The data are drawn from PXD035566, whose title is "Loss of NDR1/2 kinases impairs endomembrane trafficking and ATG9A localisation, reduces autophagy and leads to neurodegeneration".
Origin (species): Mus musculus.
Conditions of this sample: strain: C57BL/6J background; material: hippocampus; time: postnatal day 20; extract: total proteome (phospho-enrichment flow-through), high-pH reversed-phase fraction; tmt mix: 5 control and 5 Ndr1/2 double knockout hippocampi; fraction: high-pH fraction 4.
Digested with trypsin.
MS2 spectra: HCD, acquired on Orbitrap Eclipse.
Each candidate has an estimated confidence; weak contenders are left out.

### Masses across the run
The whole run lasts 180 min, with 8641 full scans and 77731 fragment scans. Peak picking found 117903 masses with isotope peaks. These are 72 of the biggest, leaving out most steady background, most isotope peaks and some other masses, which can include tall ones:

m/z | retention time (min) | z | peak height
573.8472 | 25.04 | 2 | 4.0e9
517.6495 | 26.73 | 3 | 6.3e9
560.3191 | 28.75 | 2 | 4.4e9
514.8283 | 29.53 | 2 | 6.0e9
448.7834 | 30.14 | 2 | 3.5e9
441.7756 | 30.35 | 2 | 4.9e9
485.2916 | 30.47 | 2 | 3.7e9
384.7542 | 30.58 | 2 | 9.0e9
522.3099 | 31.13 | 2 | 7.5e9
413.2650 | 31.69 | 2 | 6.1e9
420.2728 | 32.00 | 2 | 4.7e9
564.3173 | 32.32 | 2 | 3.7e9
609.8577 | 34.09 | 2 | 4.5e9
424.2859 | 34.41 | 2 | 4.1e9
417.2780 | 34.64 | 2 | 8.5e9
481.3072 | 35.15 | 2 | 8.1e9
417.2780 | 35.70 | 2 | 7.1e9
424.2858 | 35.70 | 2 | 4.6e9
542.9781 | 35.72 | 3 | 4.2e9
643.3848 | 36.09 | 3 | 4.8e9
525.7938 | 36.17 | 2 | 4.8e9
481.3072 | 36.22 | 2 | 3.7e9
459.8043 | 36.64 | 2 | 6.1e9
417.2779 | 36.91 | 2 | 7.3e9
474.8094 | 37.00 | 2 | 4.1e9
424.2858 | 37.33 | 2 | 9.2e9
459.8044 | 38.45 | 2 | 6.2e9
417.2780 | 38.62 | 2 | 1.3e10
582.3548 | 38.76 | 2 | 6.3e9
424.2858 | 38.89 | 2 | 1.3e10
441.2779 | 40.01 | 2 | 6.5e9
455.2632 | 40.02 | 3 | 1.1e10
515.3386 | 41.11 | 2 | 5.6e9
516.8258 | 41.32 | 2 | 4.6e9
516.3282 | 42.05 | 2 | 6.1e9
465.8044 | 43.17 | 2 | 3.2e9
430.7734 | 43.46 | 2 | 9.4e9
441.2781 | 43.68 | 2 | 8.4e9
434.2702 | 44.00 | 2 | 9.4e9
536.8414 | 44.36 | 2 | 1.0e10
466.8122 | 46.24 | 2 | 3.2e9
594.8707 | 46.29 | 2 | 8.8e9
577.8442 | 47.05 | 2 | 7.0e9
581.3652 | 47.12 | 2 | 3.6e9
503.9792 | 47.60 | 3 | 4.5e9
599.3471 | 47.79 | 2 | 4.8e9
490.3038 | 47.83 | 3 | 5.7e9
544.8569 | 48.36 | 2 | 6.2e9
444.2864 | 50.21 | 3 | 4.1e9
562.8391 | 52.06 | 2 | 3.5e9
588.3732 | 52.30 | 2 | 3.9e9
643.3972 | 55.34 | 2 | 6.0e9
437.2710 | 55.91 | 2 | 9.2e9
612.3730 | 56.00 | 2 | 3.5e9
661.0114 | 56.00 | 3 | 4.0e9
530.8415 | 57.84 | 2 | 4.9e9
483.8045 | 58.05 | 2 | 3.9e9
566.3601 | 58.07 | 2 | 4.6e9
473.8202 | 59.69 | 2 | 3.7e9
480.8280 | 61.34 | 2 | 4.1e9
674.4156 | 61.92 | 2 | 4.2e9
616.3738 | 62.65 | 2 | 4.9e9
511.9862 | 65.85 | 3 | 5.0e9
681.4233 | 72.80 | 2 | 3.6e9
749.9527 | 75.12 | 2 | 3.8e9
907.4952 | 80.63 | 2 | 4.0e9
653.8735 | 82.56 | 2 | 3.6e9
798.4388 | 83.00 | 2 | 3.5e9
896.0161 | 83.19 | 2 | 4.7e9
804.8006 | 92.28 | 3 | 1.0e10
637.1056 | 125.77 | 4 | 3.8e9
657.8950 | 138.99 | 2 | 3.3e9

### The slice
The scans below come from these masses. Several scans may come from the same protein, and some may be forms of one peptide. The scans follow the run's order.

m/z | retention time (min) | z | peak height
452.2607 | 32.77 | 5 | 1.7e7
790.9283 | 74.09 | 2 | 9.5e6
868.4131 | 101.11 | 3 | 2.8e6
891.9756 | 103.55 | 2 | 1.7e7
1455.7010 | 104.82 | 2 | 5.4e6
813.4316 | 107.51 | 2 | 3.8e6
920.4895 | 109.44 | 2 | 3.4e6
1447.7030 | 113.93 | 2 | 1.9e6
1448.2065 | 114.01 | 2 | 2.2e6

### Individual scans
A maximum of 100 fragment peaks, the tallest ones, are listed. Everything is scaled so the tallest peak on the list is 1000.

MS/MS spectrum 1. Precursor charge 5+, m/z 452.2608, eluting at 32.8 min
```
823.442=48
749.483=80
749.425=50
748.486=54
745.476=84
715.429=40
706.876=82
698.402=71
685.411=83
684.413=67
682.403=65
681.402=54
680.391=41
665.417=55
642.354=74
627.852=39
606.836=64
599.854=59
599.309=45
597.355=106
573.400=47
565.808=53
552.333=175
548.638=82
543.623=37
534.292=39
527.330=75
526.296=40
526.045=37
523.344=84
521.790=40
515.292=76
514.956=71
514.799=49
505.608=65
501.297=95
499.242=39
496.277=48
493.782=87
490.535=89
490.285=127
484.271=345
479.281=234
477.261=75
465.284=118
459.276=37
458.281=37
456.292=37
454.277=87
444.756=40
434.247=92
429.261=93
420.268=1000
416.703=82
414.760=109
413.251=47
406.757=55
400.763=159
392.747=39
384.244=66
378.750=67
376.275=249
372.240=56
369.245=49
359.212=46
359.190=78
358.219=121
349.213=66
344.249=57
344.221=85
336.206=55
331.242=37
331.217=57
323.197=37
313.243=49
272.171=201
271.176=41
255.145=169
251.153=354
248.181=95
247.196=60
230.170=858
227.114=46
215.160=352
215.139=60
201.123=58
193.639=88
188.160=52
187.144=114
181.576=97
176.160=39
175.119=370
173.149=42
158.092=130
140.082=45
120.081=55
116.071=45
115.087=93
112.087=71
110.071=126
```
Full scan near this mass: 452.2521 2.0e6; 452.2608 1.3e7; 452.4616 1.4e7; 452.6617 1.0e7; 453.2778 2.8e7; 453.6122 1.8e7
Peaks accounted for: cleaved tag = 230.170 | y1 = 175.119 | b2 2+ = 251.153 | b2-NH3 = 484.271 | b6 2+ = 479.281 | y2 = 272.171 | y2-NH3 = 255.145 | y1-NH3 = 158.092 | b4 2+ = 358.219 | b5 2+ = 414.760 | b3-NH3 = 597.355 | b2 = 501.297 | y5 2+ = 429.261 | y9 3+ = 434.247 | b1 2+ = 193.639 | y6 2+ = 493.782 | y10-NH3 2+ = 706.876 | y12 3+ = 548.638 | y11 3+ M+1 = 515.292 | y10 3+ = 477.261 | y9-NH3 2+ = 642.354 | immonium R-NH3 = 112.087 | y11 3+ = 514.956 | b4-NH3 = 698.402 | b4-H2O 2+ = 349.213 | b11 3+ = 505.608 | y8-NH3 2+ = 606.836 | y4 2+ = 372.240 | b7 2+ = 514.799 | b4 = 715.429 | b9-NH3 2+ = 627.852 | b12 3+ = 543.623
Likeliest peptide: (tmt)-RDITLEASRENNK(tmt)PR - 99%
From: Serine/threonine-protein phosphatase 2A 55 kDa regulatory subunit B alpha isoform (Ppp2r2a, Q6P1F6)

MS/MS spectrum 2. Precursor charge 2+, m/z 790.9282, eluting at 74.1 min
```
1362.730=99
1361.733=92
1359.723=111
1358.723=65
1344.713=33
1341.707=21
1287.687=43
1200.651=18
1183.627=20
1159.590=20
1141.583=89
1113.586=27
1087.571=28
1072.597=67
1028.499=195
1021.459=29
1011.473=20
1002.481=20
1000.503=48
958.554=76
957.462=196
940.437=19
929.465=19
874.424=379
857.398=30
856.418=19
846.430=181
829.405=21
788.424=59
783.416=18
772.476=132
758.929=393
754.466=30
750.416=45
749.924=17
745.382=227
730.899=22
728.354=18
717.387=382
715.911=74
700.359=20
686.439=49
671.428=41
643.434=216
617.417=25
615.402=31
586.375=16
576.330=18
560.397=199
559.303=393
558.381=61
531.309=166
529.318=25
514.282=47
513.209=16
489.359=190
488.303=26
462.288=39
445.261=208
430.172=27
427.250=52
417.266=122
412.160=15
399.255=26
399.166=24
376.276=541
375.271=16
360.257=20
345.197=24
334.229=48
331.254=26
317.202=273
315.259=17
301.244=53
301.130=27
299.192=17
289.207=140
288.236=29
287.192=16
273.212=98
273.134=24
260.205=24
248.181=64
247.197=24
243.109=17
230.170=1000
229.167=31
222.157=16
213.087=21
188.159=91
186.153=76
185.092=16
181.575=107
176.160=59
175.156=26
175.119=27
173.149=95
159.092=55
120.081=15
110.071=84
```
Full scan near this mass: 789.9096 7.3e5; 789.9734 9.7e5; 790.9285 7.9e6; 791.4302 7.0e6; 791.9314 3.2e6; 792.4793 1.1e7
Peaks accounted for: cleaved tag = 230.170 | y1 = 376.276 | prec-CH4SO 2+ = 758.929 | b3 = 559.303 | a4 = 717.387 | b5 = 874.424 | b1 = 317.202 | b4 = 745.382 | y4-CH4SO = 643.434 | b2 = 445.261 | y3 = 560.397 | b6-CH4SO = 957.462 | b7-CH4SO = 1028.499 | y2 = 489.359 | a5 = 846.430 | a3 = 531.309 | a1 = 289.207 | y5-CH4SO = 772.476 | a2 = 417.266 | b8-CH4SO = 1141.583 | y6-CH4SO = 958.554 | y7-CH4SO = 1072.597 | immonium W = 159.092 | b2-H2O = 427.250 | b5-NH3 = 857.398 | b6 = 1021.459 | internal NWE = 430.172 | b5-H2O = 856.418 | b4-NH3 = 728.354 | y8-CH4SO = 1200.651 | internal NWE-H2O = 412.160
Likeliest peptide: (tmt)-SQNWEM(ox)AIK(tmt) - 99%
From: Peptidyl-prolyl cis-trans isomerase D (Ppid, Q9CR16)

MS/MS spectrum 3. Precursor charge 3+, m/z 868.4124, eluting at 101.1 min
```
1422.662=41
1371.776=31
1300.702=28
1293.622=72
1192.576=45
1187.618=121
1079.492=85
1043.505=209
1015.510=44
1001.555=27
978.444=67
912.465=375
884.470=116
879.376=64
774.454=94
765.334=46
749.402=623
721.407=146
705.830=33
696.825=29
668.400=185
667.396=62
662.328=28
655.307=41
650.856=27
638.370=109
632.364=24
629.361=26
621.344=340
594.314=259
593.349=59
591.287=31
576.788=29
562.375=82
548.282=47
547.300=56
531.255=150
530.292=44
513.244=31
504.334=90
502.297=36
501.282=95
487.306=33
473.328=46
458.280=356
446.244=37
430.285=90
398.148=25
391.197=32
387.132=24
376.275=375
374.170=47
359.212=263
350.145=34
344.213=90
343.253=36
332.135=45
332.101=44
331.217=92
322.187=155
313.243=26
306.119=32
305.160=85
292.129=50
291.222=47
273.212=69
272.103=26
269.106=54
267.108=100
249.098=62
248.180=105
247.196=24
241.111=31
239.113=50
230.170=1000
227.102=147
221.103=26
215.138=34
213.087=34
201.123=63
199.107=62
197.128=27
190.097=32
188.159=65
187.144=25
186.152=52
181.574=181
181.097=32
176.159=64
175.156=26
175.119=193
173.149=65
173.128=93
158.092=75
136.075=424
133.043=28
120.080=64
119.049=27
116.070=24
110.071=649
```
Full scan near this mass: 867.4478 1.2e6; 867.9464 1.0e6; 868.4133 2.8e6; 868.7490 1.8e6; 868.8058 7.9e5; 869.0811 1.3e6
Peaks accounted for: cleaved tag = 230.170 | immonium H = 110.071 | b4 = 749.402 | immonium Y = 136.075 | b5 = 912.465 | b2 = 458.280 | b3 = 621.344 | b1 = 359.212 | b6 = 1043.505 | y1 = 175.119 | y2 = 322.187 | y4-NH3 = 531.255 | internal PE = 227.102 | a4 = 721.407 | a5 = 884.470 | internal HE = 267.108 | internal TV-CO = 173.128 | a1 = 331.217 | a2 = 430.285 | y9 = 1079.492 | y2-NH3 = 305.160 | y1-NH3 = 158.092 | y11 = 1293.622 | y8 = 978.444 | immonium F = 120.080 | y7 = 879.376 | internal TV = 201.123 | internal HE-H2O = 249.098 | internal PE-CO = 199.107 | a3 = 593.349 | internal MH = 269.106 | internal HE-CO = 239.113 | internal YQ = 292.129 | y4 = 548.282 | internal PEF = 374.170 | y6 = 765.334 | y10 = 1192.576 | a6 = 1015.510 | internal NGC(cam) = 332.101 | b8 2+ = 655.307 | y12 = 1422.662 | internal TI = 215.138 | b9 2+ = 705.830 | internal VYQ = 391.197 | internal MH-CO = 241.111 | b9-H2O 2+ = 696.825 | immonium C(cam) = 133.043 | internal TI-H2O = 197.128 | internal MHE = 398.148 | internal TI-CO = 187.144 | internal C(cam)PE = 387.132
Likeliest peptide: (tmt)-EVYQYMHETITVNGC(cam)PEFR with an M+1 precursor - 99%
From: Protein lin-7 homolog A (Lin7a, Q8JZS0)

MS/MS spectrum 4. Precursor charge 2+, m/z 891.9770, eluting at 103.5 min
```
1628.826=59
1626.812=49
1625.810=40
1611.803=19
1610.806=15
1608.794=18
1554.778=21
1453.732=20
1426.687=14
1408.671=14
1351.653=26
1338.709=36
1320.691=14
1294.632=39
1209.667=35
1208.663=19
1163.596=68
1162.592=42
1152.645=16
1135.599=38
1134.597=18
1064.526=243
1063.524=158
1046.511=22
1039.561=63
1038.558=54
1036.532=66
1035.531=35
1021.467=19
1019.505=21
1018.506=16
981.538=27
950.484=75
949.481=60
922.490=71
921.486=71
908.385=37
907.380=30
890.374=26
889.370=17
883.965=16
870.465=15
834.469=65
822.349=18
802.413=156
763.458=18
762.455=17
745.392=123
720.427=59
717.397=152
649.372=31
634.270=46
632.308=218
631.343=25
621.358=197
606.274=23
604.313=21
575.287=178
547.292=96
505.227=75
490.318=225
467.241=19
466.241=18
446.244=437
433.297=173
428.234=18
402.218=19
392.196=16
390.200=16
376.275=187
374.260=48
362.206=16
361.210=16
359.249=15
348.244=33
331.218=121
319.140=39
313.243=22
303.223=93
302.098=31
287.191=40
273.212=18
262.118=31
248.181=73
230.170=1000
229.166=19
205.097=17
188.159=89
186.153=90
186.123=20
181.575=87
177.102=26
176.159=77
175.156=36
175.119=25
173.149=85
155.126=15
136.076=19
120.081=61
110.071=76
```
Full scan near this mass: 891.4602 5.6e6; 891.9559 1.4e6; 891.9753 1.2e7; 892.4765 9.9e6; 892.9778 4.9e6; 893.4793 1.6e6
Peaks accounted for: cleaved tag = 230.170 | b2 = 446.244 | y3 = 490.318 | b4 = 632.308 | y4 = 621.358 | y1 = 376.275 | b3 = 575.287 | y2 = 433.297 | b8 = 1063.524 | b6 = 802.413 | a5 = 717.397 | b5 = 745.392 | b1 = 331.218 | a3 = 547.292 | a1 = 303.223 | a7 M+1 = 922.490 | a7 = 921.486 | y6 = 834.469 | y8 M+1 = 1039.561 | immonium F = 120.081 | b7 = 949.481 | y5 = 720.427 | y8 = 1038.558 | b9 = 1162.592 | internal GFN = 319.140 | a8 = 1035.531 | internal FN = 262.118 | internal DEG = 302.098 | y7 = 981.538 | internal GF-CO = 177.102 | a4 = 604.313 | y10 = 1208.663 | a9 = 1134.597 | b2-H2O = 428.234 | internal GF = 205.097 | y1-NH3 = 359.249 | y11-NH3 = 1320.691
Likeliest peptide: (tmt)-TDEGLGFNVMGGK(tmt) - 99%
From: Protein lin-7 homolog A (Lin7a, Q8JZS0)
Another precursor seems to contribute: (tmt)-C(cam)DEWSIISEGK(tmt) [z=2] - b2 = 505.227 | b3 = 634.270 | y4 = 649.372 | y5 = 762.455 | b5 = 907.380

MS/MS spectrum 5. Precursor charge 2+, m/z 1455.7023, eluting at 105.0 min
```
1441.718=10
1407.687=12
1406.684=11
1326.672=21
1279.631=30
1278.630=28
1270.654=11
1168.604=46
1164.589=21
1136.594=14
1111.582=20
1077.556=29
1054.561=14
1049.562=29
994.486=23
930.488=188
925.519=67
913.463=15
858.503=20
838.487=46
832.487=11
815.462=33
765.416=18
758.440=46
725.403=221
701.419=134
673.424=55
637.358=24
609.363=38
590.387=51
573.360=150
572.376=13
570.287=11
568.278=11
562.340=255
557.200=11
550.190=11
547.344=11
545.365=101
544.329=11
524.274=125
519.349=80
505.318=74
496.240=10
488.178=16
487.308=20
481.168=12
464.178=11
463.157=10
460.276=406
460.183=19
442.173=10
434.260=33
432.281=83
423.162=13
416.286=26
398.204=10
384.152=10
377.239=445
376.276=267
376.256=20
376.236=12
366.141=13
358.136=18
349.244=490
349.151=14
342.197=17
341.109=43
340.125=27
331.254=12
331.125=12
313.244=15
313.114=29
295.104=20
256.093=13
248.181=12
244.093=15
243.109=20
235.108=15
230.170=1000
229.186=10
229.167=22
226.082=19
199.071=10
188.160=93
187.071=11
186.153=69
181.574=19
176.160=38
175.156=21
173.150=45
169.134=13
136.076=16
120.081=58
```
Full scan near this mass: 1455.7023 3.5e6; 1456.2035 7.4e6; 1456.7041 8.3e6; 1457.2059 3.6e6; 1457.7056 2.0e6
Peaks accounted for: cleaved tag = 230.170 | a1 = 349.244 | b1 = 377.239 | b2-CH4SO = 460.276 | y1 = 376.276 | y3 = 562.340 | y4 = 725.403 | b7-CH4SO = 930.488 | b3-CH4SO = 573.360 | b4-CH4SO = 701.419 | b2 = 524.274 | y2 = 505.318 | y6 = 925.519 | immonium F = 120.081 | y5 = 838.487 | b5-CH4SO = 758.440 | y9 = 1168.604 | a3 = 609.363 | b6-CH4SO = 815.462 | b10-CH4SO M+1 = 1279.631 | b8-CH4SO = 1077.556 | b10-CH4SO = 1278.630 | b3 = 637.358 | b7 = 994.486 | b9-CH4SO = 1164.589 | y11 = 1326.672 | y2-H2O = 487.308 | internal QGG = 243.109 | y8 = 1111.582 | internal GGE-H2O = 226.082 | b4 = 765.416 | internal QGGD = 358.136 | immonium Y = 136.076 | internal GGE = 244.093 | y7 = 1054.561 | internal FSN = 349.151 | b11-CH4SO M+1 = 1407.687 | internal GGES = 331.125 | internal DFSN = 464.178 | b11-CH4SO = 1406.684 | y3-H2O = 544.329
Likeliest peptide: (tmt)-FM(ox)IQGGDFSNQNGTGGESIYGEK(tmt) - 99%
From: Peptidyl-prolyl cis-trans isomerase D (Ppid, Q9CR16)

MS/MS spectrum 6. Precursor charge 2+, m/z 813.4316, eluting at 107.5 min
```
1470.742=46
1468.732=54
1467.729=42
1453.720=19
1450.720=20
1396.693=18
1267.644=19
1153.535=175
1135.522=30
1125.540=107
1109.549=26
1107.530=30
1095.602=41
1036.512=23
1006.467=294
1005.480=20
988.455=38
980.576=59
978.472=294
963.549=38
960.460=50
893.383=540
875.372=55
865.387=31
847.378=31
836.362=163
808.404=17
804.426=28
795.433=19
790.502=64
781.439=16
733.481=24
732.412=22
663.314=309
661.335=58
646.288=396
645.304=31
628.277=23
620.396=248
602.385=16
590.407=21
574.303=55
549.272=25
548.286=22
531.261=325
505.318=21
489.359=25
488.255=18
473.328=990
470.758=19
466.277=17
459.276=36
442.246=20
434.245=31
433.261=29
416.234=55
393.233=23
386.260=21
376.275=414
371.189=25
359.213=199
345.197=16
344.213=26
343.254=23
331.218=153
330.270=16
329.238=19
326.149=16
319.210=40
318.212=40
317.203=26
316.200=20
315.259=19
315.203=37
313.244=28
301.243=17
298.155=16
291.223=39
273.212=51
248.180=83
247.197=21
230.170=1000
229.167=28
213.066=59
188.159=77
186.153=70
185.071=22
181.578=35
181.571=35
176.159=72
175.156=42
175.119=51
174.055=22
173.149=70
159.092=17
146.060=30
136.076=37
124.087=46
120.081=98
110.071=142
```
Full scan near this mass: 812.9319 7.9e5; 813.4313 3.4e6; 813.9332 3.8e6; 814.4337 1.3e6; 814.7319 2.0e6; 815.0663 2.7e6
Peaks accounted for: cleaved tag = 230.170 | y2 = 473.328 | b6 = 893.383 | y1 = 376.275 | b4 = 646.288 | b3 = 531.261 | a7 = 978.472 | b7 = 1006.467 | y3 = 620.396 | b1 = 359.213 | b8 = 1153.535 | b5 = 836.362 | a1 = 331.218 | a8 = 1125.540 | immonium F = 120.081 | y5 = 790.502 | y6 = 980.576 | b6-H2O = 875.372 | b2 = 416.234 | y7 = 1095.602 | b7-H2O = 988.455 | y6-NH3 = 963.549 | a6 = 865.387 | b8-H2O = 1135.522 | prec-H2O 2+ = 804.426 | y4 = 733.481 | b4-H2O = 628.277 | y9 = 1267.644 | immonium W = 159.092 | y3-H2O = 602.385
Likeliest peptide: (tmt)-EGDDW(kyn)GIFPK(tmt) - 90%
From: Peptidyl-prolyl cis-trans isomerase D (Ppid, Q9CR16)

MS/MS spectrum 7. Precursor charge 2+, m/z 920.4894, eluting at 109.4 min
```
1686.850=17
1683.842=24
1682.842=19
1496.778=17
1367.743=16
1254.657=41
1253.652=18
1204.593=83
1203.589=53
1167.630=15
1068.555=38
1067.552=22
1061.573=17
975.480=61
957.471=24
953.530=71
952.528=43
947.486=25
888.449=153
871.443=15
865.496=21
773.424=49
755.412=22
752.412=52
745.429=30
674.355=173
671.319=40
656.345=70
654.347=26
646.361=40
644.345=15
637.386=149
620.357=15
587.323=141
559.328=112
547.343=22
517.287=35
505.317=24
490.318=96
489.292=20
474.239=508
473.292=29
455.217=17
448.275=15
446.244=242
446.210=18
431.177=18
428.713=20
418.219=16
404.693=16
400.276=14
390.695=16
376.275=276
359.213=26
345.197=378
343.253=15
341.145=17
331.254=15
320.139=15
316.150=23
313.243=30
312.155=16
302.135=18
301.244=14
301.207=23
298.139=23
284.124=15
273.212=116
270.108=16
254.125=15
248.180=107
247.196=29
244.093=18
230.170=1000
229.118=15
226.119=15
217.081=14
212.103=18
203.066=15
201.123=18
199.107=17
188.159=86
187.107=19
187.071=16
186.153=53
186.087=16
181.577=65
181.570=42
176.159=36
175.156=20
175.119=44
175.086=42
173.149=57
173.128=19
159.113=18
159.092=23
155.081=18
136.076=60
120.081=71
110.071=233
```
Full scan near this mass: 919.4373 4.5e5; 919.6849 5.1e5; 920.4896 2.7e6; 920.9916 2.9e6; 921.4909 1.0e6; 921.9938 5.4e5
Peaks accounted for: cleaved tag = 230.170 | b2 = 474.239 | b1 = 345.197 | y1 = 376.275 | a2 = 446.244 | b4 = 674.355 | b6 = 888.449 | y3 = 637.386 | b3 = 587.323 | a3 = 559.328 | y2 = 490.318 | immonium F = 120.081 | b4-H2O = 656.345 | b7 = 975.480 | b9 = 1203.589 | y4 = 752.412 | b5 = 773.424 | y6 = 952.528 | a4 = 646.361 | a5 = 745.429 | y2-NH3 = 473.292 | a7 = 947.486 | b7-H2O = 957.471 | internal DSL-H2O = 298.139 | internal DSL = 316.150 | b5-H2O = 755.412 | y7 = 1067.552 | y5 = 865.496 | internal IS-CO = 173.128 | internal SV = 187.107 | internal DSLD = 431.177 | internal IS = 201.123 | internal SVD = 302.135 | y9 = 1253.652 | internal SV-CO = 159.113 | y3-NH3 = 620.357 | internal SVD-H2O = 284.124 | internal DS = 203.066 | internal LD = 229.118
Likeliest peptide: (tmt)-DEISVDSLDFNK(tmt) - 99%
From: Serine/threonine-protein phosphatase 2A 55 kDa regulatory subunit B alpha isoform (Ppp2r2a, Q6P1F6) (or a close relative)

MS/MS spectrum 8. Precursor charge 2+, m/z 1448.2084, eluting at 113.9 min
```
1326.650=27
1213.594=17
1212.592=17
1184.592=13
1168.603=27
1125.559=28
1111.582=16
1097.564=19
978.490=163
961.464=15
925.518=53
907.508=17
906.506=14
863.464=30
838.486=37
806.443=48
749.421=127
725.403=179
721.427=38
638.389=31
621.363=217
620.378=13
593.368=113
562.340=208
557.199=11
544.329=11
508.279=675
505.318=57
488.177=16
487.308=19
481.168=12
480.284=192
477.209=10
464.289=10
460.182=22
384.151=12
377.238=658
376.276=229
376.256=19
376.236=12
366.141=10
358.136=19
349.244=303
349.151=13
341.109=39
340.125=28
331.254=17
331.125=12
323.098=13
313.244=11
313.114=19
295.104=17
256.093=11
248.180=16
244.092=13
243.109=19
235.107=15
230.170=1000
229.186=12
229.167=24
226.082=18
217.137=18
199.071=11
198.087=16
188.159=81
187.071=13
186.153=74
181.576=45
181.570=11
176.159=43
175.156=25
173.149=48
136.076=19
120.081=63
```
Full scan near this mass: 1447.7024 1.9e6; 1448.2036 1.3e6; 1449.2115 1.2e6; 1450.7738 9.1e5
Peaks accounted for: cleaved tag = 230.170 | b2 = 508.279 | b1 = 377.238 | a1 = 349.244 | y1 = 376.276 | b3 = 621.363 | y3 = 562.340 | a2 = 480.284 | y4 = 725.403 | b7 = 978.490 | b4 = 749.421 | a3 = 593.368 | immonium F = 120.081 | y2 = 505.318 | y6 = 925.518 | b5 = 806.443 | a4 = 721.427 | y5 = 838.486 | b6 = 863.464 | b8 = 1125.559 | y9 = 1168.603 | internal QGGD = 358.136 | internal NQ = 243.109 | y2-H2O = 487.308 | immonium Y = 136.076 | a8 = 1097.564 | internal GGE-H2O = 226.082 | b9 M+1 = 1213.594 | y6-H2O = 907.508 | b9 = 1212.592 | y8 = 1111.582 | b7-NH3 = 961.464 | internal FS = 235.107 | internal GE = 187.071 | internal FSN = 349.151 | internal GGE = 244.092 | a9 = 1184.592 | internal GGES = 331.125 | y3-H2O = 544.329 | internal FSNQ = 477.209
Likeliest peptide: (tmt)-FMIQGGDFSNQNGTGGESIYGEK(tmt) with an M+1 precursor - 98%
From: Peptidyl-prolyl cis-trans isomerase D (Ppid, Q9CR16)

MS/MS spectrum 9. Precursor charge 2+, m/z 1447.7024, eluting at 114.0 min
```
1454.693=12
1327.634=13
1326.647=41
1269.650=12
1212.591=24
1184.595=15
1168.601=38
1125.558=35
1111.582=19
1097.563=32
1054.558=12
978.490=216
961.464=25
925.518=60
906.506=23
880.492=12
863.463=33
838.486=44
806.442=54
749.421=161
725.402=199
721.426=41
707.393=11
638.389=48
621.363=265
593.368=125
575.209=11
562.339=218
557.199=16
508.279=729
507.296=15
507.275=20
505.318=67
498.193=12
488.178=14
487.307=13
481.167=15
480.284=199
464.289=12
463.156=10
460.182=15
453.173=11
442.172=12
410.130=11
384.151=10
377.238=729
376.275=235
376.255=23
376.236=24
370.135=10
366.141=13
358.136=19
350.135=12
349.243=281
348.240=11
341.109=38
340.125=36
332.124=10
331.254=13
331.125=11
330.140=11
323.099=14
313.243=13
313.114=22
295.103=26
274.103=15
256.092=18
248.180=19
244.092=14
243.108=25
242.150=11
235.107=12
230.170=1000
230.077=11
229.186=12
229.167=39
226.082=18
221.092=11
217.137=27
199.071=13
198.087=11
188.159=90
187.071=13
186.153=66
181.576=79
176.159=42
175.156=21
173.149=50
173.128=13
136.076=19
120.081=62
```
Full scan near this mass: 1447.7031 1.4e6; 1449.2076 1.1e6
Compared with scan 5, this peptide measures about 16.00 Da lighter. Shared peaks include scan 5's y2, y3, y4, y5, y6, y7, y8 and y9. Shifted by that mass: scan 5's b2 to 508.279, b3 to 621.363, b4 to 749.421, b7 to 978.490.
Peaks accounted for: cleaved tag = 230.170 | b2 = 508.279 | b1 = 377.238 | a1 = 349.243 | b3 = 621.363 | y1 = 376.275 | y3 = 562.339 | b7 = 978.490 | a2 = 480.284 | y4 = 725.402 | b4 = 749.421 | a3 = 593.368 | y2 = 505.318 | immonium F = 120.081 | y6 = 925.518 | b5 = 806.442 | y5 = 838.486 | a4 = 721.426 | y9 = 1168.601 | b8 = 1125.558 | b6 = 863.463 | a8 = 1097.563 | internal NQ = 243.108 | b7-NH3 = 961.464 | b9 = 1212.591 | internal QGGD = 358.136 | immonium Y = 136.076 | y8 = 1111.582 | internal GGE-H2O = 226.082 | internal GES-H2O = 256.092 | internal GES = 274.103 | a9 = 1184.595 | internal GGE = 244.092 | y2-H2O = 487.307 | internal GE = 187.071 | internal FS = 235.107 | b11 = 1454.693 | y7 = 1054.558 | y10 = 1269.650 | internal DFS = 350.135 | y4-H2O = 707.393 | internal YG = 221.092 | internal GGES = 331.125 | internal SNQ = 330.140 | internal GGD = 230.077 | internal IQ = 242.150 | internal DFS-H2O = 332.124
Likeliest peptide: (tmt)-FMIQGGDFSNQNGTGGESIYGEK(tmt) - 99%
From: Peptidyl-prolyl cis-trans isomerase D (Ppid, Q9CR16)

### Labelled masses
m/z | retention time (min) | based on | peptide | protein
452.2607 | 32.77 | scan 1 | (tmt)-RDITLEASRENNK(tmt)PR | Ppp2r2a
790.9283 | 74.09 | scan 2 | (tmt)-SQNWEM(ox)AIK(tmt) | Ppid
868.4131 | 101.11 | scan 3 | (tmt)-EVYQYMHETITVNGC(cam)PEFR with an M+1 precursor | Lin7a
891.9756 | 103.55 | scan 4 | (tmt)-TDEGLGFNVMGGK(tmt) | Lin7a
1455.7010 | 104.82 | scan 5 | (tmt)-FM(ox)IQGGDFSNQNGTGGESIYGEK(tmt) | Ppid
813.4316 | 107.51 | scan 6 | (tmt)-EGDDW(kyn)GIFPK(tmt) | Ppid
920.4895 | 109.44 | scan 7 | (tmt)-DEISVDSLDFNK(tmt) | Ppp2r2a (or a close relative)
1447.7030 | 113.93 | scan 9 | (tmt)-FMIQGGDFSNQNGTGGESIYGEK(tmt) | Ppid
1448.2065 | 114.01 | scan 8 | (tmt)-FMIQGGDFSNQNGTGGESIYGEK(tmt) with an M+1 precursor | Ppid

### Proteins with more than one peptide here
- Scans 1 and 7: 2 peptides of Serine/threonine-protein phosphatase 2A 55 kDa regulatory subunit B alpha isoform (Ppp2r2a, Q6P1F6). These scans cover residues 375-389 and 406-417 of its 447 residues. 1 of the peptides could also come from a close relative.
- Scans 2, 5, 6, 8 and 9: 3 peptides of Peptidyl-prolyl cis-trans isomerase D (Ppid, Q9CR16). These scans cover residues 80-102, 186-195 and 236-244 of its 370 residues.
- Scans 3 and 4: 2 peptides of Protein lin-7 homolog A (Lin7a, Q8JZS0). These scans cover residues 67-85 and 114-126 of its 233 residues.